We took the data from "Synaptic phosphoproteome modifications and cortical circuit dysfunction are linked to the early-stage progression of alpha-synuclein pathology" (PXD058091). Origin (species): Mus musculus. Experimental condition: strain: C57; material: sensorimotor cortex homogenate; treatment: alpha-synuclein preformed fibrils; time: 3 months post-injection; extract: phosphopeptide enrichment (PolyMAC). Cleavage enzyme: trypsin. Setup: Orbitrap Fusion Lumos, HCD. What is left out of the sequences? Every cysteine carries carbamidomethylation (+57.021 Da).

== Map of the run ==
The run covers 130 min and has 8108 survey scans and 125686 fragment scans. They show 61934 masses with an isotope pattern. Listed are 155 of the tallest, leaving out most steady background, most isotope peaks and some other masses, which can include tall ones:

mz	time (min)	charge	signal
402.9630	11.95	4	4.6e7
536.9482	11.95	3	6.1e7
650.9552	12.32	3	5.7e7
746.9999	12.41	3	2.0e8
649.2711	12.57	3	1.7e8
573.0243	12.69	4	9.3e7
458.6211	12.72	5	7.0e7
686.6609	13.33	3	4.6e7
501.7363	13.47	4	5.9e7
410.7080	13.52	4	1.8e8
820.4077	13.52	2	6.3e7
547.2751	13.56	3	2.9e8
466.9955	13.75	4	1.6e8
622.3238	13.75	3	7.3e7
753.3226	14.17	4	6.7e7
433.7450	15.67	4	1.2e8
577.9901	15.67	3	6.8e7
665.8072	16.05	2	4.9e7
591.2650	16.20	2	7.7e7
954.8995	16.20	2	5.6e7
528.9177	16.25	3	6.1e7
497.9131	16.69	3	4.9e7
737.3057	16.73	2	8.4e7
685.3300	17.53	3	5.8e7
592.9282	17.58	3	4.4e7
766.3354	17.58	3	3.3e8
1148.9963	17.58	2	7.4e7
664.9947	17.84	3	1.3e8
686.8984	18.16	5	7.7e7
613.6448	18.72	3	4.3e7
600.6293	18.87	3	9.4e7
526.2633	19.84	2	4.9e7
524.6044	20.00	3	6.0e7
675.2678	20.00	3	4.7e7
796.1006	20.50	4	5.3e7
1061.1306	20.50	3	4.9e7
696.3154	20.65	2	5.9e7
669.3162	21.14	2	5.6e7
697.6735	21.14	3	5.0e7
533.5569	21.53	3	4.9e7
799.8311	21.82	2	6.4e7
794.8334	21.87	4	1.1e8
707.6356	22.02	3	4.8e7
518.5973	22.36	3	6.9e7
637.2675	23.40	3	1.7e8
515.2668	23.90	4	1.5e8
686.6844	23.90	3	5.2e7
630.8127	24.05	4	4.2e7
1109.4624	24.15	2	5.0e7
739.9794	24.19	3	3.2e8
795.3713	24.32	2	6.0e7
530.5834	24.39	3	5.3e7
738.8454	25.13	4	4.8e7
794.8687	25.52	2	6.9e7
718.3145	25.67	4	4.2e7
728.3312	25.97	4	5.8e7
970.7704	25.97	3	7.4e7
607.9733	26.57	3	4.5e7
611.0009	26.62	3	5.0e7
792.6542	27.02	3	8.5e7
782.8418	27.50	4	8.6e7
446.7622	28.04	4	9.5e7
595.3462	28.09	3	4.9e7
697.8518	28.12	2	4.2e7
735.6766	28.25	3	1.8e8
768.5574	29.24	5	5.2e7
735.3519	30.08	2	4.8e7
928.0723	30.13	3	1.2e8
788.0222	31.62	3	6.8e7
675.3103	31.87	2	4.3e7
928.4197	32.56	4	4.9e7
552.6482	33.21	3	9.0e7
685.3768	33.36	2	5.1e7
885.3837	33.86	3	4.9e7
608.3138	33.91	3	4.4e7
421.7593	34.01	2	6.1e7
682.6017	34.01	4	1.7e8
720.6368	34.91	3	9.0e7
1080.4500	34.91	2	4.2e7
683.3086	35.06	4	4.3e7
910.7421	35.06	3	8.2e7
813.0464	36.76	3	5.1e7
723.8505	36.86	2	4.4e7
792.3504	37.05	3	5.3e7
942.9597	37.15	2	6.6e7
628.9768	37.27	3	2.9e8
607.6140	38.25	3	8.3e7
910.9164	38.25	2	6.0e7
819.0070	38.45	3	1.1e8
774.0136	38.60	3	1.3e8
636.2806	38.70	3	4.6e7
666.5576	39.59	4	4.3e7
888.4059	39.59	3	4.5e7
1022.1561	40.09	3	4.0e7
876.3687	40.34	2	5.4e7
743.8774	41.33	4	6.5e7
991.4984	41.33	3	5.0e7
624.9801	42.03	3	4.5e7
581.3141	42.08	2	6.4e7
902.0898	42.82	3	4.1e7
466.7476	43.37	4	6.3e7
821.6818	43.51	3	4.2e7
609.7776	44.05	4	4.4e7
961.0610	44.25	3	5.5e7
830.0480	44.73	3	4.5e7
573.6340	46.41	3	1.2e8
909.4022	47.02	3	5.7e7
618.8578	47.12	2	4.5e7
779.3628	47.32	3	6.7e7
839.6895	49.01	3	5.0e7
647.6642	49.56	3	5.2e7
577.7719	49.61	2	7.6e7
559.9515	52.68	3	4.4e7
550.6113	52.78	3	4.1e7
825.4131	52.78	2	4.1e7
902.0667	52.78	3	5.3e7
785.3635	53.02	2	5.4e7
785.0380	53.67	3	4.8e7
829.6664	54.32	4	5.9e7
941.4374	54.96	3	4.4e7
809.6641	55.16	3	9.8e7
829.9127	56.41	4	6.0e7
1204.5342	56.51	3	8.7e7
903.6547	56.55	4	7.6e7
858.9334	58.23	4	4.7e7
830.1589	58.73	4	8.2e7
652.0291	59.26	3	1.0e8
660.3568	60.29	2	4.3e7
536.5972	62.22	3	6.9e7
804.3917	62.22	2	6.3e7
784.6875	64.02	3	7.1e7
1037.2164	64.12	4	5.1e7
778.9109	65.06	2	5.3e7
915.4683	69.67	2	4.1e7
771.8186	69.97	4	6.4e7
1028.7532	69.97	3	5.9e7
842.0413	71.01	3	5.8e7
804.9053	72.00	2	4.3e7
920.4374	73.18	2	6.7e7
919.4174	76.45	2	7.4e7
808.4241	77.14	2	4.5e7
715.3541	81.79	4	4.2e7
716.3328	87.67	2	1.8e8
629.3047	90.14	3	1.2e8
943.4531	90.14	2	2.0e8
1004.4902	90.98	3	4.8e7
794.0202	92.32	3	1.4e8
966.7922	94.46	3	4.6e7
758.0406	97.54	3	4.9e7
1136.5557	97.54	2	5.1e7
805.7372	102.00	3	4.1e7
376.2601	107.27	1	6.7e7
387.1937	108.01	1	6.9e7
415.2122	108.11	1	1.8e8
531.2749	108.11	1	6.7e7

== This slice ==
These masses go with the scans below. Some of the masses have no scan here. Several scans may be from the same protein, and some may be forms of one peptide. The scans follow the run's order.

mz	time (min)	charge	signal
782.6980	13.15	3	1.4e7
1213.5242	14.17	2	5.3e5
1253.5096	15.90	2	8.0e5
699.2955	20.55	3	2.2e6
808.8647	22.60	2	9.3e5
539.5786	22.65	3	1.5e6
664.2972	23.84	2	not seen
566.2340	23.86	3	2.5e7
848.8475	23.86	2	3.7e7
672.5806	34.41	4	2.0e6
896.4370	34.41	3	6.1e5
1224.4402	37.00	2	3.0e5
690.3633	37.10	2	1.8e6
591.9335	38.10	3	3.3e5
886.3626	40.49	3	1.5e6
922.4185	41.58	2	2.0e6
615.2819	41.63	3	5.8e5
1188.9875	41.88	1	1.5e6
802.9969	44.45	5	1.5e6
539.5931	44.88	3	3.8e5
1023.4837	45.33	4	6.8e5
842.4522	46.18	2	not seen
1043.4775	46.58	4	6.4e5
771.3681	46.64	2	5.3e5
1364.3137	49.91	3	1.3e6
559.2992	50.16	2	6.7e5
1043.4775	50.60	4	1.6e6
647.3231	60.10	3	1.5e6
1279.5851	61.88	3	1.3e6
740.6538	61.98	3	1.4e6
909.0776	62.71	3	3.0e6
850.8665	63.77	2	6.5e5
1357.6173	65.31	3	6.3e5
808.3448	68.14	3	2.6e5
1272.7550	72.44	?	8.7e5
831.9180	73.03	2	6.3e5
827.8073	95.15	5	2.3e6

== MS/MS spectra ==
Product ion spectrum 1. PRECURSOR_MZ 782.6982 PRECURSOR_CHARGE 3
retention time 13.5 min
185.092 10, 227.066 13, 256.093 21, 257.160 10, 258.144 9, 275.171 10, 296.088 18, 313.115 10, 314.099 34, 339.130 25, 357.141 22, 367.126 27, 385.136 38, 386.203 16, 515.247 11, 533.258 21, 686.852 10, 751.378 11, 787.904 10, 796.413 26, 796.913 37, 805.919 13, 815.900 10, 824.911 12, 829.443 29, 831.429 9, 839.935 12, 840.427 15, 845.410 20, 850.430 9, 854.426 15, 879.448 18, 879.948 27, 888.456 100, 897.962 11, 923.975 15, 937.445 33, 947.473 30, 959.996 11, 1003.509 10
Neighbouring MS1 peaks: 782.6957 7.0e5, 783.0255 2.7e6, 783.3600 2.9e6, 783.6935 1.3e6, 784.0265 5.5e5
Fragment ions:
185.092	internal PS
227.066	b2-NH3
257.160	y2-H2O
258.144	y2-NH3
275.171	y2
313.115	b3-H2O
314.099	b3-NH3
385.136	b4-NH3
386.203	y3-H2O
515.247	y4-H2O
533.258	y4
796.413	y15-H3PO4 2+
796.913	y15-H3PO4 2+ iso1
829.443	y7
839.935	y16-H3PO4 2+
845.410	y15 2+
888.456	y17-H3PO4 2+
923.975	y18-H3PO4 2+
937.445	y17 2+
Interpretation: ENSAAPSPGRPQSAS(ph)PAKEEQK 75%; ENSAAPSPGRPQS(ph)ASPAKEEQK 15%
Protein: Paralemmin-1 (Palm, Q9Z0P4)

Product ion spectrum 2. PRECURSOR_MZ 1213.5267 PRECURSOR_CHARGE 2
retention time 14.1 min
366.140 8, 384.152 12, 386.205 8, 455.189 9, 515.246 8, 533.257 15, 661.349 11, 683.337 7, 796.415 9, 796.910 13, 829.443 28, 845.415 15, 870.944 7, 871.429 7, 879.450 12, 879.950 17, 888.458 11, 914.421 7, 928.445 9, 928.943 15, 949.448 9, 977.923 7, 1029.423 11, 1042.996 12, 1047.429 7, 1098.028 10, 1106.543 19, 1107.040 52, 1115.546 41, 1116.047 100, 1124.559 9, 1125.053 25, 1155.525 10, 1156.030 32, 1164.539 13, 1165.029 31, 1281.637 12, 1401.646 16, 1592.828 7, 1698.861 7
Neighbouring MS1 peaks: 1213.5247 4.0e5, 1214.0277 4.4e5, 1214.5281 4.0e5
Fragment ions:
384.152	b4-H2O
386.205	y3-H2O
455.189	b5-H2O
515.246	y4-H2O
533.257	y4
661.349	y5
683.337	internal PAKEEQ
796.415	y15-H3PO4 2+
796.910	y15-H3PO4 2+ iso1
829.443	y7
928.445	y17-H3PO4 2+
928.943	y17-H3PO4 2+ iso1
949.448	b10-H3PO4
1029.423	b10-H2O
1042.996	y20-H3PO4 2+
1047.429	b10
1164.539	prec-H3PO4 2+
1281.637	y12-H3PO4
Interpretation: ENSAAPS(ph)PGRPQSAS(ph)PAKEEQK 65%; ENSAAPS(ph)PGRPQS(ph)ASPAKEEQK 20%
Protein: Paralemmin-1 (Palm, Q9Z0P4)

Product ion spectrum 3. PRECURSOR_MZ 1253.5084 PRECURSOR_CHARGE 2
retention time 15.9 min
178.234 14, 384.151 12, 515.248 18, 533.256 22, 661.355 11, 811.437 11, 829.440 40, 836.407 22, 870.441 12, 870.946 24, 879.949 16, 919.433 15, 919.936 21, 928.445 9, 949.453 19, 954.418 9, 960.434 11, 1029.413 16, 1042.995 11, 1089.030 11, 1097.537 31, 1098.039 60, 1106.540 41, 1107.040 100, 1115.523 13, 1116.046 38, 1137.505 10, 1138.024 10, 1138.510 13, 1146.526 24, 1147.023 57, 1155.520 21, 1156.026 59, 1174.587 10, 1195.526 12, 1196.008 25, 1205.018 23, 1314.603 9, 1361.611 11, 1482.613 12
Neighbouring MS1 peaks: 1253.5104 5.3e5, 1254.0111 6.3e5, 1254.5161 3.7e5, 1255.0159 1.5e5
Fragment ions:
384.151	b4-H3PO4
515.248	y4-H2O
533.256	y4
661.355	y5
811.437	y7-H2O
829.440	y7
836.407	y15-H3PO4 2+
928.445	y17-H3PO4 2+
949.453	b10-H3PO4
1029.413	b10-H2O
1361.611	y12-H3PO4
Interpretation: ENS(ph)AAPSPGRPQS(ph)AS(ph)PAKEEQK 30%; ENSAAPS(ph)PGRPQS(ph)AS(ph)PAKEEQK 30%
Protein: Paralemmin-1 (Palm, Q9Z0P4), if the peptide is right

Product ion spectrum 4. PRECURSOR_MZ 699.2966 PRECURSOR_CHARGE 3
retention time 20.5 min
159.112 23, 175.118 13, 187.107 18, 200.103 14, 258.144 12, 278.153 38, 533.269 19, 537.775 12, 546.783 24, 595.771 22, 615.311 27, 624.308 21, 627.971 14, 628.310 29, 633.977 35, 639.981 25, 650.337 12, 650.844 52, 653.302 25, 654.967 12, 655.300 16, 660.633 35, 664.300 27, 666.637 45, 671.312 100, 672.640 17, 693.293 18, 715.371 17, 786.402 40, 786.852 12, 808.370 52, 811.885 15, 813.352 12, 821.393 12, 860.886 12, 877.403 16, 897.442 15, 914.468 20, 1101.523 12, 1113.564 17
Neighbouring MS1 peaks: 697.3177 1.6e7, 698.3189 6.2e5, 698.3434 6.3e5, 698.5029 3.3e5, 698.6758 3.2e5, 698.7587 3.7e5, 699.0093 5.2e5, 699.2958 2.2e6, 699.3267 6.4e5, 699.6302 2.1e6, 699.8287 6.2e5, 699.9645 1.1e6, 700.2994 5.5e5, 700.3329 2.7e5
Fragment ions:
278.153	y2
595.771	b10-H3PO4 2+
615.311	y12-H3PO4 2+
655.300	y12-H2O 2+
664.300	y12 2+
666.637	prec-H3PO4 3+
671.312	b6-H3PO4
693.293	b11 2+
808.370	y8
860.886	b16-H3PO4 2+
877.403	y9-H3PO4
Interpretation: ENRTST(ph)PVRS(ph)PGGSTMMK 55%; ENRTS(ph)TPVRS(ph)PGGSTMMK 20%; ENRT(ph)STPVRS(ph)PGGSTMMK 10%
Protein: Paralemmin-1 (Palm, Q9Z0P4)

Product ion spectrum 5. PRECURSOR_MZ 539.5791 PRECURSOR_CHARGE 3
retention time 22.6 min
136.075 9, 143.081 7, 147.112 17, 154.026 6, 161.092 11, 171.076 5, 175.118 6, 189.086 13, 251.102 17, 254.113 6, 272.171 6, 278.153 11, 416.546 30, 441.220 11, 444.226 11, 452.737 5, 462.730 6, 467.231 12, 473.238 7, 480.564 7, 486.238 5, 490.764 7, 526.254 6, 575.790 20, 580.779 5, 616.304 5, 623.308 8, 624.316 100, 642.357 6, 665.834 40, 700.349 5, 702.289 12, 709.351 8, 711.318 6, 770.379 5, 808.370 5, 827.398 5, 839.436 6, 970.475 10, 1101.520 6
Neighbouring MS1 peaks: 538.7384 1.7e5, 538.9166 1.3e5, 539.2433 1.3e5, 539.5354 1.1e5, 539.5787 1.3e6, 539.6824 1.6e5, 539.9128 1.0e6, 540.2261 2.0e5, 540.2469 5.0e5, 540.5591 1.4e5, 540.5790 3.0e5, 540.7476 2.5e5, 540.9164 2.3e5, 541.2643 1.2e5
Fragment ions:
147.112	y1
161.092	a2
171.076	b2-H2O
189.086	b2
278.153	y2
416.546	y12 3+
526.254	y10 2+
575.790	y11 2+
624.316	y12 2+
665.834	y13-H3PO4 2+
709.351	y14-H3PO4 2+
711.318	y7
808.370	y8
Interpretation: TST(ph)PVRSPGGSTMMK 98%
Protein: Paralemmin-1 (Palm, Q9Z0P4)

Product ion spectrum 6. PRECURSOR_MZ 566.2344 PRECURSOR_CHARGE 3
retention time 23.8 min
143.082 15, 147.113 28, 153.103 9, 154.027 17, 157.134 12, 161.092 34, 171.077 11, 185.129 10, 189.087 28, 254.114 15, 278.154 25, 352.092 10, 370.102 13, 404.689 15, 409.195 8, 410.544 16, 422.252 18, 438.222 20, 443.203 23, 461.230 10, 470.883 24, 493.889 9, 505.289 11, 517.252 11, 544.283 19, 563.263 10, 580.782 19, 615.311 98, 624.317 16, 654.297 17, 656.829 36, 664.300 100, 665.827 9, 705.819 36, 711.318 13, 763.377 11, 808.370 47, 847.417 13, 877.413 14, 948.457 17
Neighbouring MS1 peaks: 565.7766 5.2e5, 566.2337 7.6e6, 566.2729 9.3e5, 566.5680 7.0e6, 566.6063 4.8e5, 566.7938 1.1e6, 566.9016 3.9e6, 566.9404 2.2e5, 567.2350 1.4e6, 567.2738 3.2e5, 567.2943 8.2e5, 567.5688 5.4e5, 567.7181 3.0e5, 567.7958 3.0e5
Relative to scan 5, this peptide measures about 79.97 Da heavier. The peaks in common include that scan's b2, y1, y2, y7 and y8. Shifted by that mass, divided by the ion's charge: that scan's y12 2+ to 664.300, y12 3+ to 443.203.
Fragment ions:
147.113	y1
161.092	a2
171.077	b2-H2O
189.087	b2
278.154	y2
352.092	b3-H2O
370.102	b3
404.689	y8 2+
409.195	y3
443.203	y12 3+
517.252	y10-H3PO4 2+
615.311	y12-H3PO4 2+
654.297	y6
664.300	y12 2+
705.819	y13-H3PO4 2+
711.318	y7
808.370	y8
Interpretation: TST(ph)PVRS(ph)PGGSTMMK 90%
Protein: Paralemmin-1 (Palm, Q9Z0P4)

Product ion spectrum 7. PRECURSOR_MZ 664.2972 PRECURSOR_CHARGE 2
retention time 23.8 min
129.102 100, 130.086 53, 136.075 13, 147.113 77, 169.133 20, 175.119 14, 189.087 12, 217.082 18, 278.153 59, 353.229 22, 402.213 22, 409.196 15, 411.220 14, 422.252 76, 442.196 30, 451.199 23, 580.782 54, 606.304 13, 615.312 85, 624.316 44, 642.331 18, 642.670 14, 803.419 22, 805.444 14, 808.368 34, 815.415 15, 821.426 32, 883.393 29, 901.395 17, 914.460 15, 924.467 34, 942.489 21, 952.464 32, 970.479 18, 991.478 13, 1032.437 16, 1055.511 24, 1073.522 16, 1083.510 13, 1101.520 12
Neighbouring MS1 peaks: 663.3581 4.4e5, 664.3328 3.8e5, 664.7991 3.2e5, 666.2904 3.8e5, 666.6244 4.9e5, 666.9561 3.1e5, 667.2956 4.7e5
Compared with scan 5, the neutral mass is about 289.14 Da lighter. Recurring here: that scan's y1, y2 and y8.
Fragment ions:
129.102	y1-H2O
130.086	y1-NH3
147.113	y1
169.133	a2
189.087	internal ST
278.153	y2
353.229	b3
409.196	y3
411.220	b9-H3PO4 2+
422.252	b4-H3PO4
451.199	b9-H2O 2+
615.312	prec-H3PO4 2+
808.368	y8
821.426	b9-H3PO4
901.395	b9-H2O
952.464	b10-H3PO4
1032.437	b10-H2O
1083.510	b11-H3PO4
Interpretation: PVRS(ph)PGGSTMMK 90%
Protein: Paralemmin-1 (Palm, Q9Z0P4)

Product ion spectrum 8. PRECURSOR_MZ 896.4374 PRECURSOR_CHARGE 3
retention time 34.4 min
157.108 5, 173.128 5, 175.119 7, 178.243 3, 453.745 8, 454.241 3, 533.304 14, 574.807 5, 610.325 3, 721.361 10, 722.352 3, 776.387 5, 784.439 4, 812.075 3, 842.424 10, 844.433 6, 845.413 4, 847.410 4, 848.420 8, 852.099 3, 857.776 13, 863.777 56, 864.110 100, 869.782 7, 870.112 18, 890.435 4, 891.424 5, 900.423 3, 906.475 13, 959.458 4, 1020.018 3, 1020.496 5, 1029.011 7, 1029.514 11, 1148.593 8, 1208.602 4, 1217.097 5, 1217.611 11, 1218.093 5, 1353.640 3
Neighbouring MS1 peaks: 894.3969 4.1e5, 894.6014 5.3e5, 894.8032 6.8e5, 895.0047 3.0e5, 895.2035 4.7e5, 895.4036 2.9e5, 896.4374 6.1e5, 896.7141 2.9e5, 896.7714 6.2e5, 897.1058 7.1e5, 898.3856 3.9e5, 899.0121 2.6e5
Fragment ions:
157.108	y1-H2O
175.119	y1
453.745	b8 2+
533.304	y5
574.807	b10 2+
610.325	b11 2+
721.361	y14-H3PO4 2+
776.387	y7
842.424	y16-H3PO4 2+
845.413	y8-H3PO4
863.777	prec-H3PO4 3+
864.110	prec-H3PO4 3+ iso1
890.435	prec-H2O 3+
891.424	y16 2+
906.475	b8
959.458	y9-H3PO4
1020.496	b18 2+
1029.011	b19-H3PO4 2+
1029.514	b19-H3PO4 2+ iso1
1148.593	b10
1217.097	y23-H3PO4 2+
Interpretation: RPVVTTHDLEAPSRANS(ph)QDSLASR 85%
Protein: Microtubule-associated protein 1S (Map1s, Q8C052)

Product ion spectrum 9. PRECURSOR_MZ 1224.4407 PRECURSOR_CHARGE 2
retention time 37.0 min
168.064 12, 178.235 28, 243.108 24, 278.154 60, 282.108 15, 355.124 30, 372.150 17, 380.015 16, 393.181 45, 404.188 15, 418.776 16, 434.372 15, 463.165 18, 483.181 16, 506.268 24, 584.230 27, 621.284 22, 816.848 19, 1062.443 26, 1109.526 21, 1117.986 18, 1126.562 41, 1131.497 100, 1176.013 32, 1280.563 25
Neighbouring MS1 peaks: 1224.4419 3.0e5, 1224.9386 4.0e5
Fragment ions:
243.108	internal NQ
278.154	y2
355.124	b3-H2O
372.150	internal ENQ
393.181	y3
483.181	b4-H2O
506.268	y4
584.230	b5-H2O
621.284	y5
1131.497	y10-H3PO4
Interpretation: EENQTGPT(ph)TT(ph)PS(ph)DTQDLDMK 25%; EENQT(ph)GPTTT(ph)PS(ph)DTQDLDMK 15%; EENQTGPTT(ph)T(ph)PS(ph)DTQDLDMK 15%; EENQTGPT(ph)TT(ph)PSDT(ph)QDLDMK 5%
Protein: Paralemmin-1 (Palm, Q9Z0P4), if the peptide is right

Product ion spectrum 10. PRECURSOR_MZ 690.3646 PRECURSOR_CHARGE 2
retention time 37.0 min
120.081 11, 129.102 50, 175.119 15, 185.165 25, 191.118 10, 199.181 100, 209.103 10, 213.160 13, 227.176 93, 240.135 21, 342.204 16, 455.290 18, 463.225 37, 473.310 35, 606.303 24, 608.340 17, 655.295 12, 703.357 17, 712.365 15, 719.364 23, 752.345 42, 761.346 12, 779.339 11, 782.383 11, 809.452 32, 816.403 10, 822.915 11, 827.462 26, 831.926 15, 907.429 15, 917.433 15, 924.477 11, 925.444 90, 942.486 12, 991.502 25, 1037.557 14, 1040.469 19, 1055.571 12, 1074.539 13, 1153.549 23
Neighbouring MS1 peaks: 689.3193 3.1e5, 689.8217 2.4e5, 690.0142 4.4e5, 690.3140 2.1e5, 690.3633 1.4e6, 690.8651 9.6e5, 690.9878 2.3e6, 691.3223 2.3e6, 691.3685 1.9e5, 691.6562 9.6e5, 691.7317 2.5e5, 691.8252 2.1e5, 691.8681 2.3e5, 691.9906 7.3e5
Fragment ions:
129.102	y1-H2O
199.181	a2
227.176	b2
342.204	b3
455.290	b4
463.225	y8 2+
827.462	y8-H3PO4
907.429	y8-H2O
925.444	y8
1055.571	y10-H3PO4
1153.549	y10
Interpretation: LLDLLEGLT(ph)GQK 30%
Protein: Dystrophin (Dmd, P11531), if the peptide is right

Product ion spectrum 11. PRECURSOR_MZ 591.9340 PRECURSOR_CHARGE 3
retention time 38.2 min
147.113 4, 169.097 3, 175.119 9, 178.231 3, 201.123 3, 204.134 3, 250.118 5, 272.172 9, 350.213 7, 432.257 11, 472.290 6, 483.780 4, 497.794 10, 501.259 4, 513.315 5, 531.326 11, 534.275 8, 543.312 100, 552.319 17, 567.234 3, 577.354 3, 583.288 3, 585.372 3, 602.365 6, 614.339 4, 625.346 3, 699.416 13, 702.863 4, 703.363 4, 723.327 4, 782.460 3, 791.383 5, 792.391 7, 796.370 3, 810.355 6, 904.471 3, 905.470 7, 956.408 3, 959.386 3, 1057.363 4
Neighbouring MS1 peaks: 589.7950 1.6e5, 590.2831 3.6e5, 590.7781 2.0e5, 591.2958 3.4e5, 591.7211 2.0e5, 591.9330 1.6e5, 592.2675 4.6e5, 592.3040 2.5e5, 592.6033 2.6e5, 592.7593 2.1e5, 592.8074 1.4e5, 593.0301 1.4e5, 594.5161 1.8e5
Fragment ions:
175.119	y1
350.213	y7 2+
432.257	y4
513.315	y5-H2O
531.326	y5
602.365	y6
699.416	y7
702.863	y13 2+
703.363	y13 2+ iso1
1057.363	b9-H2O
Interpretation: DSS(ph)PSRDYSPAVSGLR 70%; DS(ph)SPSRDYSPAVSGLR 20%
Protein: Microtubule-associated serine/threonine-protein kinase 1 (Mast1, Q9R1L5)

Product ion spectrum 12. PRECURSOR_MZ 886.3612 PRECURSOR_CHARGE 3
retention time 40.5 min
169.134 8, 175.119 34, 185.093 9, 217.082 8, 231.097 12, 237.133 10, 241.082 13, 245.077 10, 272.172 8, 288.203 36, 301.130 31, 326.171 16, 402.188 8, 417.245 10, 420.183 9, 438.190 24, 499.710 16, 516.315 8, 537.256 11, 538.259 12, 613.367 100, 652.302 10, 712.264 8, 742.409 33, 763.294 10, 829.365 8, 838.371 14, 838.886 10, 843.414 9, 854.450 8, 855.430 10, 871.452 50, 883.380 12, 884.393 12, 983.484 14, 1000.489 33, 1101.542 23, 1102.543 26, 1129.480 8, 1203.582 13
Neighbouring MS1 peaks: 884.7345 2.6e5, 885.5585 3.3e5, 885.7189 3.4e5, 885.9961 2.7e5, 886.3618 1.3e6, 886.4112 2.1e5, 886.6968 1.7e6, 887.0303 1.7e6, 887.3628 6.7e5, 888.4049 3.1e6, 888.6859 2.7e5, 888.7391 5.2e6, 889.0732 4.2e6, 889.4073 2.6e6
Fragment ions:
175.119	y1
217.082	internal DT
231.097	internal TE
237.133	internal HV
245.077	internal DE
288.203	y2
301.130	b2
326.171	internal EPV
417.245	y3
438.190	b3
499.710	b8-H3PO4 2+
516.315	y4
537.256	b4
613.367	y5
742.409	y6
871.452	y7
883.380	b7-H3PO4
1000.489	y8
1101.542	y9
1102.543	y9 iso1
Interpretation: YHHVNS(ph)YDEDDTTEEEPVEIR 95%
Protein: Microtubule-associated serine/threonine-protein kinase 1 (Mast1, Q9R1L5)

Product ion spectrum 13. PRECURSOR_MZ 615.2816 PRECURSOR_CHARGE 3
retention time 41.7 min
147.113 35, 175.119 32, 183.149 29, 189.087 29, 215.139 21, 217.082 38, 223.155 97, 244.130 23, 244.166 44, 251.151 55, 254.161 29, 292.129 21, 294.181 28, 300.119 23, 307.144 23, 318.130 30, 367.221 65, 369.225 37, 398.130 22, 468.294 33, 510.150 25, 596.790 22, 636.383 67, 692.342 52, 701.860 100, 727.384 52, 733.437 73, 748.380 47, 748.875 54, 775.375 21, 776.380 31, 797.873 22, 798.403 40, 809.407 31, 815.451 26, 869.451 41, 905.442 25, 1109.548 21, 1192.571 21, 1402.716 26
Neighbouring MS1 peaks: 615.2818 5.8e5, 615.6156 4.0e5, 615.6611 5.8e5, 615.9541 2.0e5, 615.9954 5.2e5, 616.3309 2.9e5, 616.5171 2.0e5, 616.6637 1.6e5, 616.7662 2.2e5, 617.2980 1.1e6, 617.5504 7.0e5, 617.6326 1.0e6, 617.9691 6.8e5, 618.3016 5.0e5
Fragment ions:
147.113	y1
189.087	a2
217.082	b2
244.166	y2
300.119	b3-H2O
318.130	b3
692.342	y6
775.375	y7-H3PO4
Interpretation: SETLVNAQQT(ph)PLGT(ph)PK 90%
Protein: Paralemmin-1 (Palm, Q9Z0P4)

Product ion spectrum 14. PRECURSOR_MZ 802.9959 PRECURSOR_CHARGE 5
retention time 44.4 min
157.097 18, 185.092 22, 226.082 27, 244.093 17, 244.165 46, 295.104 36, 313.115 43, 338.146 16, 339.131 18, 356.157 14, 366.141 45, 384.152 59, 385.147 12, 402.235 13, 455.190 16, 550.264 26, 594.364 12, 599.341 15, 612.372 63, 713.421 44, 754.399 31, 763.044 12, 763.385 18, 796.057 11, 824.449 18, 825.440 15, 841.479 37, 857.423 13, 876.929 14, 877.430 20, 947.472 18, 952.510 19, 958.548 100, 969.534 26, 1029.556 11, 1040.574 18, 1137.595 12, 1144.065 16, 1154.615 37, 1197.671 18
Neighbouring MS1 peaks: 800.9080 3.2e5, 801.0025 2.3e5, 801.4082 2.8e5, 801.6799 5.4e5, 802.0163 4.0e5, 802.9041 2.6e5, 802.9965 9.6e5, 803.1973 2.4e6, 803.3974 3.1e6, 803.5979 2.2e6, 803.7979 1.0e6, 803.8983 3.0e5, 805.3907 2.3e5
Fragment ions:
157.097	internal PS-CO
185.092	internal PS
226.082	b2-H2O
244.093	b2
244.165	y2
313.115	b3-H2O
384.152	b4-H2O
402.235	y4
455.190	b5-H2O
594.364	y6-H2O
612.372	y6
713.421	y7
824.449	y8-NH3
841.479	y8
952.510	y9-NH3
969.534	y9
1040.574	y10
1137.595	y11-NH3
1154.615	y11
Interpretation: ENSAAPSPGRPQSAS(ph)PAKEEQKSETLVNAQQTPLGTPK 20%; ENSAAPS(ph)PGRPQSASPAKEEQKSETLVNAQQTPLGTPK 20%; ENSAAPSPGRPQS(ph)ASPAKEEQKSETLVNAQQTPLGTPK 5%
Protein: Paralemmin-1 (Palm, Q9Z0P4), if the peptide is right

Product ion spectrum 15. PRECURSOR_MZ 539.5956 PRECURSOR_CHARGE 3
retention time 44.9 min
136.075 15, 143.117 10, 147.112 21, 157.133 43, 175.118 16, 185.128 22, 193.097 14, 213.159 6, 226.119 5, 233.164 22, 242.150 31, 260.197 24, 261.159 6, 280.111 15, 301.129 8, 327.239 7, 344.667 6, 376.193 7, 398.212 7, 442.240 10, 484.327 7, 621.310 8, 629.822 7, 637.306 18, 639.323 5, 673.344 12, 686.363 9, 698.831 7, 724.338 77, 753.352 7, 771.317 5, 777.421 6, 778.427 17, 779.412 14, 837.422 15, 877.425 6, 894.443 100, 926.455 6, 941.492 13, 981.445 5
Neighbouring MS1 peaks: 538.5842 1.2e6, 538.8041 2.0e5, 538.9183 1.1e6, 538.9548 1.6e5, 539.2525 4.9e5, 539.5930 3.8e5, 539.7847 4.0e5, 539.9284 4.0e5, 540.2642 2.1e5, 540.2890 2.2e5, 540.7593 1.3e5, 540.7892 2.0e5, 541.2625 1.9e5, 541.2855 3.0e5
Fragment ions:
147.112	y1
233.164	a2
260.197	y2
261.159	b2
629.822	y11-H3PO4 2+
637.306	y5-H2O
686.363	y6-H3PO4
981.445	y8-H2O
Interpretation: FLNRSSQES(ph)LDIK 50%; FLNRSS(ph)QESLDIK 20%; FLNRS(ph)SQESLDIK 15%
Protein: Ribosomal protein S6 kinase delta-1 (Rps6kc1, Q8BLK9)
Looks chimeric with: ALGLSNFNSR, charge 2, m/z 539.79; its peaks: y1 175.118, b2 185.128, b3 242.150, y3 376.193, y6 724.338, y7 837.422, y8 894.443

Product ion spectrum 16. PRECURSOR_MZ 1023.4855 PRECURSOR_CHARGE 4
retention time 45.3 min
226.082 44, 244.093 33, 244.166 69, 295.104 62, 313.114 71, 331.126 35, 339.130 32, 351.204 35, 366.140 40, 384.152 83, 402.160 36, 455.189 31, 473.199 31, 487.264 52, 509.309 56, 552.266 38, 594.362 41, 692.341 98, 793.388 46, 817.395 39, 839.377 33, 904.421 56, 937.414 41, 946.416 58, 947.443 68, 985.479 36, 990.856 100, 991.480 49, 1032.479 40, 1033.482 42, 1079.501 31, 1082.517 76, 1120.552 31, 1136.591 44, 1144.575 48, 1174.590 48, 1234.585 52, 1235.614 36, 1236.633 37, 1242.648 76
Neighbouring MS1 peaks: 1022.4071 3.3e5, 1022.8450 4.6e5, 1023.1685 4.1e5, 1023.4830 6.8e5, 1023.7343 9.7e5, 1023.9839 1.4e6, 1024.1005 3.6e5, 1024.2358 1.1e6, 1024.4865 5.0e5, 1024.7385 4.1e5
Fragment ions:
226.082	b2-H2O
244.093	b2
244.166	y2
313.114	b3-H2O
331.126	b3
384.152	b4-H2O
402.160	b4
455.189	b5-H2O
473.199	b5
552.266	y10-NH3 2+
594.362	y6-H3PO4
692.341	y6
793.388	y7
904.421	y8-NH3
1032.479	y9-NH3
1033.482	y9-NH3 iso1
1120.552	y10
1234.585	y11
Interpretation: ENSAAPSPGRPQSAS(ph)PAKEEQKSETLVNAQQTPLGT(ph)PK 25%; ENSAAPS(ph)PGRPQSASPAKEEQKSETLVNAQQTPLGT(ph)PK 20%; ENSAAPSPGRPQS(ph)ASPAKEEQKSETLVNAQQTPLGT(ph)PK 10%
Protein: Paralemmin-1 (Palm, Q9Z0P4), if the peptide is right

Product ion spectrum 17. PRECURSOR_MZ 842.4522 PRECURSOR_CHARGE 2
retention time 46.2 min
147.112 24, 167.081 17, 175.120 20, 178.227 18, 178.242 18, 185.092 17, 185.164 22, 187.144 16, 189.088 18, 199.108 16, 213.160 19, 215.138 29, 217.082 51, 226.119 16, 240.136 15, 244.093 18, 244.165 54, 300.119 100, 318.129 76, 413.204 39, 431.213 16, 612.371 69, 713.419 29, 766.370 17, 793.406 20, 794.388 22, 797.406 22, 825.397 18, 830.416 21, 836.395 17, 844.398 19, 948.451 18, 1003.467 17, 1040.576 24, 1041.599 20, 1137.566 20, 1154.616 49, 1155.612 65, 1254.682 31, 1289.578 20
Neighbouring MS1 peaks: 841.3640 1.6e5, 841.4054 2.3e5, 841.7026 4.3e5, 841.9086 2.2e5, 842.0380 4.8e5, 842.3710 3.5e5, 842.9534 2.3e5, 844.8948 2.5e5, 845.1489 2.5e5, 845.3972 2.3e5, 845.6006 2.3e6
Relative to scan 13, the neutral mass is about 159.93 Da lighter. The peaks in common include scan 13's b2, b3, y1 and y2.
Fragment ions:
147.112	y1
185.164	internal LV-CO
187.144	internal TL-CO
189.088	a2
199.108	internal TP
213.160	internal LV
215.138	internal TL
217.082	b2
244.165	y2
300.119	b3-H2O
318.129	b3
413.204	b4-H2O
431.213	b4
612.371	y6
713.419	y7
1040.576	y10
1154.616	y11
1155.612	y11 iso1
Interpretation: SETLVNAQQTPLGTPK 99%
Protein: Paralemmin-1 (Palm, Q9Z0P4)

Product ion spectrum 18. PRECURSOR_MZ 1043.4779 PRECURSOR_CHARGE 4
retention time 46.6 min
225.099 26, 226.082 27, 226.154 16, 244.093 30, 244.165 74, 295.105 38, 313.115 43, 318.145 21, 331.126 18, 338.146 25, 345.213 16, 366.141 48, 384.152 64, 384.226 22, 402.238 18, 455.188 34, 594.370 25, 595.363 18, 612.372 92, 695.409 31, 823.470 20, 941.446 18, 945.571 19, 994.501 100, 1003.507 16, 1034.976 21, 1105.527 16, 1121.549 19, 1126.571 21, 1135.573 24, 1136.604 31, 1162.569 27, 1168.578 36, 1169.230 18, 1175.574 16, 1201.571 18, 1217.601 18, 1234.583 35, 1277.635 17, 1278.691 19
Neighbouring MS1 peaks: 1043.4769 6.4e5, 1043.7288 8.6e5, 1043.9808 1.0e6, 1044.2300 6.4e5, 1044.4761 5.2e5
Fragment ions:
226.082	b2-H2O
226.154	y2-H2O
244.093	b2
244.165	y2
313.115	b3-H2O
331.126	b3
345.213	y3
384.152	b4-H2O
384.226	y4-H2O
402.238	y4
455.188	b5-H2O
612.372	y6
695.409	y7-H3PO4
823.470	y8-H3PO4
1136.604	y11-H3PO4
1234.583	y11
Interpretation: ENSAAPS(ph)PGRPQSAS(ph)PAKEEQKSETLVNAQQT(ph)PLGTPK 20%; ENSAAPSPGRPQS(ph)AS(ph)PAKEEQKSETLVNAQQT(ph)PLGTPK 5%; ENSAAPSPGRPQSAS(ph)PAKEEQKS(ph)ETLVNAQQT(ph)PLGTPK 5%; ENSAAPS(ph)PGRPQS(ph)ASPAKEEQKSETLVNAQQT(ph)PLGTPK 5%
Protein: Paralemmin-1 (Palm, Q9Z0P4), if the peptide is right

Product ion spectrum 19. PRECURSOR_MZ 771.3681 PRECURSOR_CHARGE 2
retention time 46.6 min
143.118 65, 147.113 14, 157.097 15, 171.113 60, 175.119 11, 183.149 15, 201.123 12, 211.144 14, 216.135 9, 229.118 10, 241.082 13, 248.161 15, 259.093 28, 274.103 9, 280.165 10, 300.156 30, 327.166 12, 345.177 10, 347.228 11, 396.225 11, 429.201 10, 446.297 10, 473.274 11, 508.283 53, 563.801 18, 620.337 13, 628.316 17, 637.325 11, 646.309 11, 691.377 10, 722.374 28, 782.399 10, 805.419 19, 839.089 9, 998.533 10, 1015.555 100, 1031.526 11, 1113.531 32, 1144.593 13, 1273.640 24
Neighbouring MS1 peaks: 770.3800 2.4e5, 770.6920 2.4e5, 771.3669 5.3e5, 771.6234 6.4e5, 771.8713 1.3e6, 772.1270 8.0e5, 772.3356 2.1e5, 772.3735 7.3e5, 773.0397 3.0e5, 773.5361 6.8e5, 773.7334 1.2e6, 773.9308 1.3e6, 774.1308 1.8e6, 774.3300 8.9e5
Fragment ions:
143.118	a2
147.113	y1
171.113	b2
183.149	internal PL-CO
201.123	internal VE-CO
211.144	internal PL
216.135	y2-H3PO4
229.118	internal VE
241.082	internal EE-H2O
259.093	internal EE
300.156	b3
345.177	y3-H3PO4
396.225	internal PLNA
429.201	b4
473.274	y4-H3PO4
508.283	y9-H3PO4 2+
620.337	y5-H3PO4
637.325	y11-H3PO4 2+
691.377	y6-H3PO4
722.374	prec-H3PO4 2+
805.419	y7-H3PO4
1015.555	y9-H3PO4
1113.531	y9
1144.593	y10-H3PO4
1273.640	y11-H3PO4
Interpretation: AVEEPLNAFKES(ph)K 99%
Protein: Leukocyte surface antigen CD47 (Cd47, A0A2R8W6P0)

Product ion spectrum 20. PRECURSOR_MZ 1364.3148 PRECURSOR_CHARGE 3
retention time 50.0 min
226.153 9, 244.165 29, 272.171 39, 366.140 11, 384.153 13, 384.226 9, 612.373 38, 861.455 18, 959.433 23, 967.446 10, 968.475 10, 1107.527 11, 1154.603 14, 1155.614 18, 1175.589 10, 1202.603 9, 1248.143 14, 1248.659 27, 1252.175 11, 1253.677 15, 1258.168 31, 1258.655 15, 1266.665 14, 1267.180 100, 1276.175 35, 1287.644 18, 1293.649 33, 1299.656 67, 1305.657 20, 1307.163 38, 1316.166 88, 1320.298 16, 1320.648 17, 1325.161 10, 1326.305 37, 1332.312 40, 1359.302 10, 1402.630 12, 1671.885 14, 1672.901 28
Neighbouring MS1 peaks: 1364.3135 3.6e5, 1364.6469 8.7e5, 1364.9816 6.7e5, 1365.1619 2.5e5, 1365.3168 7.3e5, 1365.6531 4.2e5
Fragment ions:
226.153	y2-H2O
244.165	y2
384.153	b4-H2O
384.226	y4-H2O
612.373	y6
967.446	b10
1154.603	y11
1155.614	y11 iso1
1253.677	y12
1287.644	y23 2+
Interpretation: ENSAAPSPGRPQSAS(ph)PAKEEQKS(ph)ETLVNAQQTPLGTPK 10%; ENSAAPSPGRPQSAS(ph)PAKEEQKSET(ph)LVNAQQTPLGTPK 10%; ENSAAPS(ph)PGRPQSASPAKEEQKS(ph)ETLVNAQQTPLGTPK 10%; ENSAAPS(ph)PGRPQSASPAKEEQKSET(ph)LVNAQQTPLGTPK 5%
Protein: Paralemmin-1 (Palm, Q9Z0P4), if the peptide is right

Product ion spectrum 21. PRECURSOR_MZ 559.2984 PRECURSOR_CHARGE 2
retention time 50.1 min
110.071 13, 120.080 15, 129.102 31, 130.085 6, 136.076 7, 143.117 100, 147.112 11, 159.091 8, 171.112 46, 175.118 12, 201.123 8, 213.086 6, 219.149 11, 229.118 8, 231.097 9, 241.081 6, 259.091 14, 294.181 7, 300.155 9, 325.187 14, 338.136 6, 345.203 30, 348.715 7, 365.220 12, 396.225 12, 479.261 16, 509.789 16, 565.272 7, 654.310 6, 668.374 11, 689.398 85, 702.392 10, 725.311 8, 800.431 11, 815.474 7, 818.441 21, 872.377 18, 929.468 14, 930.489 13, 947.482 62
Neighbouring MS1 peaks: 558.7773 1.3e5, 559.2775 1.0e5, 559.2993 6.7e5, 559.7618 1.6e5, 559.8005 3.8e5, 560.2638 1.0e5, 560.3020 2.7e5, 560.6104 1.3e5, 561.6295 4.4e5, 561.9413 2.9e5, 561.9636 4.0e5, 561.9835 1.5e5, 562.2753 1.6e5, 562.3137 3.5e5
Against scan 19, the neutral mass is about 424.14 Da lighter. Recurring here: scan 19's b2, b3 and y1. Shifted by that mass: scan 19's y9 to 689.398 (y6 here).
Fragment ions:
120.080	F immonium
129.102	y1-H2O
130.085	y1-NH3
143.117	a2
147.112	y1
171.112	b2
201.123	internal VE-CO
229.118	internal VE
231.097	internal EE-CO
241.081	internal EE-H2O
259.091	internal EE
294.181	y2
300.155	b3
325.187	internal PLN
345.203	y6 2+
365.220	y3
396.225	internal PLNA
479.261	y4
689.398	y6
800.431	y7-H2O
818.441	y7
929.468	y8-H2O
947.482	y8
Interpretation: AVEEPLNAFK 99%
Protein: Leukocyte surface antigen CD47 (Cd47, A0A2R8W6P0)

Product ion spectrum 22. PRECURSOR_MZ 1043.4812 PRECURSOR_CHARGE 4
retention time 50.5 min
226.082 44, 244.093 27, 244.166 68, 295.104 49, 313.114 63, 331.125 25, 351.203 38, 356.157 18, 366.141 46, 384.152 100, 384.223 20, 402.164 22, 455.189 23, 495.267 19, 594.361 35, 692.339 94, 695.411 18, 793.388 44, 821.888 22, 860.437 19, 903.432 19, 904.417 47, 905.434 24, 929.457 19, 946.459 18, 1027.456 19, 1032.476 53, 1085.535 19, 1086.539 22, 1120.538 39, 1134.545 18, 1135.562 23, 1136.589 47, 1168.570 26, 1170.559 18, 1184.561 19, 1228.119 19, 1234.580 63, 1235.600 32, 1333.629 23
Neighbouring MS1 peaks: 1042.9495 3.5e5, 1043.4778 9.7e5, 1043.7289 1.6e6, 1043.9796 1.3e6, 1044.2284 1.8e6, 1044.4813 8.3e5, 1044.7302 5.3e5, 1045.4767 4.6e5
Fragment ions:
226.082	b2-H2O
244.093	b2
244.166	y2
313.114	b3-H2O
331.125	b3
384.152	b4-H2O
384.223	y4-H3PO4
402.164	b4
455.189	b5-H2O
594.361	y6-H3PO4
692.339	y6
695.411	y7-H3PO4
793.388	y7
903.432	y8-H2O
904.417	y8-NH3
1027.456	b20-H3PO4 2+
1032.476	y9-NH3
1120.538	y10
1234.580	y11
Interpretation: ENSAAPS(ph)PGRPQSAS(ph)PAKEEQKSETLVNAQQTPLGT(ph)PK 50%; ENSAAPSPGRPQS(ph)AS(ph)PAKEEQKSETLVNAQQTPLGT(ph)PK 15%; ENSAAPS(ph)PGRPQS(ph)ASPAKEEQKSETLVNAQQTPLGT(ph)PK 10%
Protein: Paralemmin-1 (Palm, Q9Z0P4), if the peptide is right

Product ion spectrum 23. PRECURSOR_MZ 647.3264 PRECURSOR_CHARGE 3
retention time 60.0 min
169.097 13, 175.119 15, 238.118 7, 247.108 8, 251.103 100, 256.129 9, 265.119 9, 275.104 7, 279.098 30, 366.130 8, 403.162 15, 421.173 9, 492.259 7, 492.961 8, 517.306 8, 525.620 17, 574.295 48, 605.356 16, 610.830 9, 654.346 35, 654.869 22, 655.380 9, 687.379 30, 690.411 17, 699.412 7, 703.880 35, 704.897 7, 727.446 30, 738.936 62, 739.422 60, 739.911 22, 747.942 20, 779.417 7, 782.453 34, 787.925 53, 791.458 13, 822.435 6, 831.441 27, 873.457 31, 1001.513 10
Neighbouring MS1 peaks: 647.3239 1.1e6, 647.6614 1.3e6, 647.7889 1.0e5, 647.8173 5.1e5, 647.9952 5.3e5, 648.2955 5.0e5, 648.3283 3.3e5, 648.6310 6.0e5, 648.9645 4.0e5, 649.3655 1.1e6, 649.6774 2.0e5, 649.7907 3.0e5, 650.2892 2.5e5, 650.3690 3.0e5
Fragment ions:
169.097	internal PA
175.119	y1
238.118	internal SPA-H2O
251.103	a2
256.129	internal SPA
279.098	b2
366.130	b3
517.306	y4
525.620	y14 3+
605.356	y11-H3PO4 2+
610.830	y10 2+
654.346	y11 2+
690.411	y13-H3PO4 2+
703.880	y12 2+
727.446	y6
738.936	y14-H3PO4 2+
779.417	y14-NH3 2+
782.453	y15-H3PO4 2+
787.925	y14 2+
822.435	y15-H2O 2+
831.441	y15 2+
Interpretation: DYSPAVSGLRS(ph)PITIQR 95%
Protein: Microtubule-associated serine/threonine-protein kinase 1 (Mast1, Q9R1L5)
Looks chimeric with: EYQWIGLNDR, charge 2, m/z 647.32; its peaks: b3 421.173, y5 574.295, y6 687.379, y7 873.457, y8 1001.513

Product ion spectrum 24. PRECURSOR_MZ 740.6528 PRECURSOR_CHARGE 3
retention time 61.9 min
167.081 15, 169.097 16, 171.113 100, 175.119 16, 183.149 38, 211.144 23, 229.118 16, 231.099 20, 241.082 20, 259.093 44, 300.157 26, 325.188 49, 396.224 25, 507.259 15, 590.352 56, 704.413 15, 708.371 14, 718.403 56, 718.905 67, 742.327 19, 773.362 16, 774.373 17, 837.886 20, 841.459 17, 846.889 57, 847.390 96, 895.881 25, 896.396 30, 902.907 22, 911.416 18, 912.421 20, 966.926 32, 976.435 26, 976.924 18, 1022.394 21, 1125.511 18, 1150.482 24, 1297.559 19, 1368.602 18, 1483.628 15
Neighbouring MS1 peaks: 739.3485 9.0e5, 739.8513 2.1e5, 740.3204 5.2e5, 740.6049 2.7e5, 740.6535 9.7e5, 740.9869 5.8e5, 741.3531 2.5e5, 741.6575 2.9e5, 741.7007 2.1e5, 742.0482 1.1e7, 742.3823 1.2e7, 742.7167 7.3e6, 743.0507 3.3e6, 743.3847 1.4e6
Fragment ions:
171.113	b2
300.157	b3
325.188	internal PLN
396.224	internal PLNA
846.889	y15-H3PO4 2+
847.390	b15-H2O 2+
895.881	y15 2+
911.416	y16-H3PO4 2+
1022.394	y9-H3PO4
1150.482	y10-H3PO4
1297.559	y11-H3PO4
1368.602	y12-H3PO4
Interpretation: AVEEPLNAFKES(ph)KGMMNDE via the M+1 peak 90%
Protein: Leukocyte surface antigen CD47 (Cd47, A0A2R8W6P0)

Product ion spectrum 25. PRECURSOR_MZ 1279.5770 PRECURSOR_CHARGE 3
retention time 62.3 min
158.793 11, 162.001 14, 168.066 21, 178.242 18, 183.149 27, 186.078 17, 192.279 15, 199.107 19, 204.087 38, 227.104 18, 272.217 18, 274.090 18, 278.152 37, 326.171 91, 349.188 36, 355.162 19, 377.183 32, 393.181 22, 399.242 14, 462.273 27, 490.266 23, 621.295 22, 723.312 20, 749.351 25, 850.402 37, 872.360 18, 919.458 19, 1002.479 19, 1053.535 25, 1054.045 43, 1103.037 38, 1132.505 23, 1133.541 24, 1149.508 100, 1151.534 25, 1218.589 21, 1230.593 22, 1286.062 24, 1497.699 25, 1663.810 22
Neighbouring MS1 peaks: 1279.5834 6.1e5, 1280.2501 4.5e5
Fragment ions:
199.107	a2
227.104	b2
278.152	y2
326.171	internal PLN(deam)
377.183	b4-H2O
393.181	y3
490.266	b5-H2O
621.295	y5
749.351	y6
850.402	y7
1132.505	y10-NH3
1133.541	b12-H3PO4
1149.508	y10
1230.593	b13-H3PO4
Interpretation: EPAPLN(deam)GS(ph)AAELPATKEENQTGPTTTPSDTQDLDMK via the M+1 peak 65%; EPAPLNGSAAELPATKEENQTGPTTT(ph)PSDTQDLDMK via the M+2 peak 10%
Protein: Paralemmin-1 (Palm, Q9Z0P4), if the peptide is right

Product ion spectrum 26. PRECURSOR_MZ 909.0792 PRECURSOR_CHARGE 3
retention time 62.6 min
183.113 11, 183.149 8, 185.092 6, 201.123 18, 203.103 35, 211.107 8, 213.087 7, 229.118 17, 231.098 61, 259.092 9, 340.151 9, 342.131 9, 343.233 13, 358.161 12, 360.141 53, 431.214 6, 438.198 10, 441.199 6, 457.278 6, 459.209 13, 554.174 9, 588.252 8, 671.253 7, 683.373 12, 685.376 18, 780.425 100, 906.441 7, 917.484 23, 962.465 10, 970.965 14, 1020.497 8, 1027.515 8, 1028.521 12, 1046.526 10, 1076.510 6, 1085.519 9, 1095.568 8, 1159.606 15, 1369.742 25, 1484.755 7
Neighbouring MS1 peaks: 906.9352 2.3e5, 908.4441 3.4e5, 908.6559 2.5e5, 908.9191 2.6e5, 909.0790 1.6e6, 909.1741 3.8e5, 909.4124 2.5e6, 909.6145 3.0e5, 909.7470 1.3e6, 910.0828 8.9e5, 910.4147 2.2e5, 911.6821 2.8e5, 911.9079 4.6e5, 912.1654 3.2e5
Fragment ions:
201.123	internal EV-CO
203.103	a2
211.107	internal EV-H2O
213.087	b2-H2O
229.118	internal EV
231.098	b2
259.092	internal EE
340.151	internal EEV-H2O
342.131	b3-H2O
343.233	y3
358.161	internal EEV
360.141	b3
431.214	a4
438.198	internal PPEN
441.199	b4-H2O
457.278	y4
459.209	b4
588.252	b5
683.373	y6
685.376	y12 2+
780.425	y7
906.441	y16-H3PO4 2+
917.484	y8
970.965	y17-H3PO4 2+
1020.497	y18-H3PO4 2+
1028.521	y9-H2O
1046.526	y9
1159.606	y10
1369.742	y12
Interpretation: TEEVEVES(ph)EEDPILEHPPENPVK 99%
Protein: Protein IMPACT (Impact, O55091)

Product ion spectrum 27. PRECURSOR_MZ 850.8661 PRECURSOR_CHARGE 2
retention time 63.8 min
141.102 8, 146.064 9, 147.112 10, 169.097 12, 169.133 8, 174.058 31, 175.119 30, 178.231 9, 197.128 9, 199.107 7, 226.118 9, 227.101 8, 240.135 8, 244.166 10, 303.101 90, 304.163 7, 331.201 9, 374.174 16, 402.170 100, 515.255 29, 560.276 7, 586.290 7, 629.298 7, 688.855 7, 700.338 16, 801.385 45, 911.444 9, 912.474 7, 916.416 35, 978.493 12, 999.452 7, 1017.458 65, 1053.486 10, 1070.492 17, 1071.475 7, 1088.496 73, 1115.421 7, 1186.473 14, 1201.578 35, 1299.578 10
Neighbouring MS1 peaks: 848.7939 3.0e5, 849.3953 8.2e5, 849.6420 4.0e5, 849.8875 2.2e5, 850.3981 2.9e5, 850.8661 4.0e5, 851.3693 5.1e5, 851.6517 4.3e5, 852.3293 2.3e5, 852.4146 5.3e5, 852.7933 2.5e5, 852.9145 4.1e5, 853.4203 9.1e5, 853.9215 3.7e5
Fragment ions:
146.064	a1
174.058	b1
175.119	y1
303.101	b2
304.163	y2
374.174	a3
402.170	b3
515.255	b4
560.276	y4
586.290	b5
629.298	y5-H3PO4
700.338	y6-H3PO4
801.385	y7-H3PO4
916.416	y8-H3PO4
1017.458	y9-H3PO4
1088.496	y10-H3PO4
1115.421	y9
1186.473	y10
1201.578	y11-H3PO4
1299.578	y11
Interpretation: (ac)-MEVLATDTAS(ph)QQER 98%
Protein: Paralemmin-1 (Palm, Q9Z0P4)

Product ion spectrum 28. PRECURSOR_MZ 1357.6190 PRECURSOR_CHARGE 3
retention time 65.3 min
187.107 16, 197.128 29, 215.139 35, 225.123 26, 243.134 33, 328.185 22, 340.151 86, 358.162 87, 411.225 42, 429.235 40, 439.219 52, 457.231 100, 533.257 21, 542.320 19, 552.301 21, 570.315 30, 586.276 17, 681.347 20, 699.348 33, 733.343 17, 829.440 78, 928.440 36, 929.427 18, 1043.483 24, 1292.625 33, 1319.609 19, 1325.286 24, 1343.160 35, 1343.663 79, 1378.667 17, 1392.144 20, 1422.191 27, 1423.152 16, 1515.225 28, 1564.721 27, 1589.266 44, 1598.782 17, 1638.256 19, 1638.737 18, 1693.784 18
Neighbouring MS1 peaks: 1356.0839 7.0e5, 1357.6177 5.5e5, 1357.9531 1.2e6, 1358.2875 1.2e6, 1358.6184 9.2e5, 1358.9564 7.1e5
Fragment ions:
215.139	a2
225.123	b2-H2O
243.134	b2
328.185	internal IDV
340.151	b3-H2O
358.162	b3
429.235	a4
439.219	b4-H2O
457.231	b4
533.257	y4
542.320	a5
552.301	b5-H2O
570.315	b5
681.347	b6-H2O
699.348	b6
829.440	y7
928.440	y17-H3PO4 2+
1392.144	y26 2+
Interpretation: EIDVLEFGESAPAASKENSAAPS(ph)PGRPQSAS(ph)PAKEEQK via the M+1 peak 40%; EIDVLEFGESAPAASKENSAAPSPGRPQS(ph)AS(ph)PAKEEQK via the M+1 peak 10%; EIDVLEFGESAPAASKENSAAPS(ph)PGRPQS(ph)ASPAKEEQK via the M+1 peak 5%
Protein: Paralemmin-1 (Palm, Q9Z0P4), if the peptide is right

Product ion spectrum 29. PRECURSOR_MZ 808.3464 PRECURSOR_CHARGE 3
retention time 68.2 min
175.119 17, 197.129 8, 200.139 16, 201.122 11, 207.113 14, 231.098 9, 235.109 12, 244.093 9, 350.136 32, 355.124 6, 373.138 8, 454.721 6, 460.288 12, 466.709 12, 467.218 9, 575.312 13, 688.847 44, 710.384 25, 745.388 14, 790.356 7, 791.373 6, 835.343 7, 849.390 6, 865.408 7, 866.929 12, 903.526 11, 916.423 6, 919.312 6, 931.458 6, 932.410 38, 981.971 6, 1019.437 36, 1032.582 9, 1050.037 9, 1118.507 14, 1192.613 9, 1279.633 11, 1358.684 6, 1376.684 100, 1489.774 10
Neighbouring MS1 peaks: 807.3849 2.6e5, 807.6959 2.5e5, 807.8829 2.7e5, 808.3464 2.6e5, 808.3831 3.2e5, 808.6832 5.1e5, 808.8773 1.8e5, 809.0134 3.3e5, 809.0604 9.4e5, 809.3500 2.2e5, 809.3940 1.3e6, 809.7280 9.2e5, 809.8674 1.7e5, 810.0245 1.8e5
Fragment ions:
175.119	y1
466.709	y7 2+
835.343	y6
919.312	b8
932.410	y7
1019.437	y8
1118.507	y9
Interpretation: STS(ph)PHDVDLCLVSPCEFSHR 50%; S(ph)TSPHDVDLCLVSPCEFSHR 25%; ST(ph)SPHDVDLCLVSPCEFSHR 10%
Protein: Microtubule-associated protein 1S (Map1s, Q8C052)

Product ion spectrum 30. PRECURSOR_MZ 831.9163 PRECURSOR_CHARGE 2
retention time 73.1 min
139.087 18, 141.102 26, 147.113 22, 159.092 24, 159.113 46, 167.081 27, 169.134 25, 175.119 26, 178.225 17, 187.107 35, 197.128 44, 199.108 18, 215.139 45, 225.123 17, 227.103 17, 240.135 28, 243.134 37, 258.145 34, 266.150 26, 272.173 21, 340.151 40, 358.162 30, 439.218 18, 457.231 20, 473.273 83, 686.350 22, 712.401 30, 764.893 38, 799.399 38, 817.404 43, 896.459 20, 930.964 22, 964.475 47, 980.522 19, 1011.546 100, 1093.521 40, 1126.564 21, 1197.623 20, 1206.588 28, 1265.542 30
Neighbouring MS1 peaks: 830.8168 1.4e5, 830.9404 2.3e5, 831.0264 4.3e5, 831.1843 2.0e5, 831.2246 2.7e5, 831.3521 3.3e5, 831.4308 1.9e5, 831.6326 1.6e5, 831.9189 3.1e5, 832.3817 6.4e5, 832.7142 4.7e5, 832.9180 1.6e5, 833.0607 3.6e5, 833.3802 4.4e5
Fragment ions:
147.113	y1
215.139	a2
225.123	b2-H2O
240.135	internal APA
243.134	b2
340.151	b3-H2O
358.162	b3
439.218	b4-H2O
457.231	b4
473.273	y5
799.399	y9-H2O
817.404	y9
964.475	y10
1093.521	y11
1206.588	y12
Interpretation: EIDVLEFGESAPAASK 99%
Protein: Paralemmin-1 (Palm, Q9Z0P4)

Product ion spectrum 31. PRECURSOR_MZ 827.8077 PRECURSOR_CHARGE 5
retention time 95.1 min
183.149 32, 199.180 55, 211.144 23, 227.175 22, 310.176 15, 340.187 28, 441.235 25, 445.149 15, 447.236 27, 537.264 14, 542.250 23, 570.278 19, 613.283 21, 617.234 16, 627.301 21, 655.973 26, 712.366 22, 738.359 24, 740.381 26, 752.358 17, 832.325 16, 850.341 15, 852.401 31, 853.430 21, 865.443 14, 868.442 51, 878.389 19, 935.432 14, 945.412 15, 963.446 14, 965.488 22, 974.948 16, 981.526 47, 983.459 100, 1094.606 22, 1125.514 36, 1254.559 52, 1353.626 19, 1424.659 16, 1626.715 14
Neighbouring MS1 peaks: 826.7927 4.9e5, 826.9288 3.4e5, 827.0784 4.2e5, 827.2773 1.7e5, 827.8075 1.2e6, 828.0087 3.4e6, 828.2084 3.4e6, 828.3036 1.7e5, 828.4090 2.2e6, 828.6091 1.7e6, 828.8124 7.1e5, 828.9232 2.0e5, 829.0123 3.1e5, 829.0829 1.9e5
Fragment ions:
183.149	internal IP-CO
199.180	a2
211.144	internal IP
227.175	b2
310.176	y2
340.187	internal PLE
441.235	internal PTLE
447.236	y3
542.250	internal PLESD
570.278	internal PTLEE
613.283	internal PLESDA
627.301	internal PTLEEG
655.973	y16 3+
738.359	y5
852.401	y6
878.389	y14 2+
965.488	y7
974.948	y16-NH3 2+
983.459	y16 2+
1094.606	b10
1125.514	y8
1254.559	y9
1353.626	y10
1424.659	y11
1626.715	y13
Interpretation: IIPTLEEGLQLPS(ph)PTATSQLPLESDAVECLNYQHYK 60%; IIPTLEEGLQLPSPTATS(ph)QLPLESDAVECLNYQHYK 15%; IIPTLEEGLQLPSPTAT(ph)SQLPLESDAVECLNYQHYK 5%; IIPTLEEGLQLPSPT(ph)ATSQLPLESDAVECLNYQHYK 5%
Protein: Heterogeneous nuclear ribonucleoprotein K (Hnrnpk, P61979)

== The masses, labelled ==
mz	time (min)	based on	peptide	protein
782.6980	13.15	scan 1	ENSAAPSPGRPQSAS(ph)PAKEEQK (site uncertain)	Palm
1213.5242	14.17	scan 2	ENSAAPS(ph)PGRPQSAS(ph)PAKEEQK (site uncertain)	Palm
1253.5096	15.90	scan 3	ENS(ph)AAPSPGRPQS(ph)AS(ph)PAKEEQK (only a guess)	Palm, if the peptide is right
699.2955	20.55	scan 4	ENRTST(ph)PVRS(ph)PGGSTMMK (site uncertain)	Palm
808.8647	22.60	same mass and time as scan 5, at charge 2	TST(ph)PVRSPGGSTMMK	Palm
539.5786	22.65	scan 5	TST(ph)PVRSPGGSTMMK	Palm
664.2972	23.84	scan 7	PVRS(ph)PGGSTMMK	Palm
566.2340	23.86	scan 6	TST(ph)PVRS(ph)PGGSTMMK	Palm
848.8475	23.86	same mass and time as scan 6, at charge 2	TST(ph)PVRS(ph)PGGSTMMK	Palm
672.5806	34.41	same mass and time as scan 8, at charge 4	RPVVTTHDLEAPSRANS(ph)QDSLASR	Map1s
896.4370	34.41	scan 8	RPVVTTHDLEAPSRANS(ph)QDSLASR	Map1s
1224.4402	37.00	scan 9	EENQTGPT(ph)TT(ph)PS(ph)DTQDLDMK (only a guess)	Palm, if the peptide is right
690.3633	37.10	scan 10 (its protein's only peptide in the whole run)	LLDLLEGLT(ph)GQK (only a guess)	Dmd, if the peptide is right (rests on one peptide)
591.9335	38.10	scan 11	DSS(ph)PSRDYSPAVSGLR (site uncertain)	Mast1
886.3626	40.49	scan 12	YHHVNS(ph)YDEDDTTEEEPVEIR	Mast1
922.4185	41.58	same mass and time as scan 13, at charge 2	SETLVNAQQT(ph)PLGT(ph)PK	Palm
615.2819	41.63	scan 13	SETLVNAQQT(ph)PLGT(ph)PK	Palm
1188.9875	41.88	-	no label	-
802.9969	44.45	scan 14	ENSAAPSPGRPQSAS(ph)PAKEEQKSETLVNAQQTPLGTPK (only a guess)	Palm, if the peptide is right
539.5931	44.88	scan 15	FLNRSSQES(ph)LDIK (site uncertain)	Rps6kc1
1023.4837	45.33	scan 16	ENSAAPSPGRPQSAS(ph)PAKEEQKSETLVNAQQTPLGT(ph)PK (only a guess)	Palm, if the peptide is right
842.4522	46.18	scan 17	SETLVNAQQTPLGTPK	Palm
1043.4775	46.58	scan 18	ENSAAPS(ph)PGRPQSAS(ph)PAKEEQKSETLVNAQQT(ph)PLGTPK (only a guess)	Palm, if the peptide is right
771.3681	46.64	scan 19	AVEEPLNAFKES(ph)K	Cd47
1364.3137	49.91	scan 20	ENSAAPSPGRPQSAS(ph)PAKEEQKS(ph)ETLVNAQQTPLGTPK (only a guess)	Palm, if the peptide is right
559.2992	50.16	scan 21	AVEEPLNAFK	Cd47
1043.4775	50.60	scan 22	ENSAAPS(ph)PGRPQSAS(ph)PAKEEQKSETLVNAQQTPLGT(ph)PK (uncertain)	Palm, if the peptide is right
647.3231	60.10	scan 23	DYSPAVSGLRS(ph)PITIQR	Mast1
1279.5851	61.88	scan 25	EPAPLN(deam)GS(ph)AAELPATKEENQTGPTTTPSDTQDLDMK via the M+1 peak (uncertain)	Palm, if the peptide is right
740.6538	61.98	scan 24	AVEEPLNAFKES(ph)KGMMNDE via the M+1 peak	Cd47
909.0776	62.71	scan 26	TEEVEVES(ph)EEDPILEHPPENPVK	Impact
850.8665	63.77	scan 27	(ac)-MEVLATDTAS(ph)QQER	Palm
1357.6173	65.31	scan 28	EIDVLEFGESAPAASKENSAAPS(ph)PGRPQSAS(ph)PAKEEQK via the M+1 peak (only a guess)	Palm, if the peptide is right
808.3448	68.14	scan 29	STS(ph)PHDVDLCLVSPCEFSHR (site uncertain)	Map1s
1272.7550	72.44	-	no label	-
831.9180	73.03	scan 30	EIDVLEFGESAPAASK	Palm
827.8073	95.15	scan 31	IIPTLEEGLQLPS(ph)PTATSQLPLESDAVECLNYQHYK (site uncertain)	Hnrnpk

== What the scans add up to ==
- Scans 1, 2, 4, 5, 6, 7, 13, 17, 27 and 30: 7 peptides of Paralemmin-1 (Palm, Q9Z0P4). These scans cover residues 1-14 and 94-165 of its 383 residues. Scans 3, 9, 14, 16, 18, 20, 22, 25 and 28 may belong here too.
- Scans 8 and 29: 2 peptides of Microtubule-associated protein 1S (Map1s, Q8C052). These scans cover residues 446-469 and 658-677 of its 973 residues.
- Scans 11, 12 and 23: 3 peptides of Microtubule-associated serine/threonine-protein kinase 1 (Mast1, Q9R1L5). These scans cover residues 684-704 and 952-974 of its 1570 residues.
- Scans 19, 21 and 24: 3 peptides of Leukocyte surface antigen CD47 (Cd47, A0A2R8W6P0). These scans cover residues 324-342 of its 342 residues.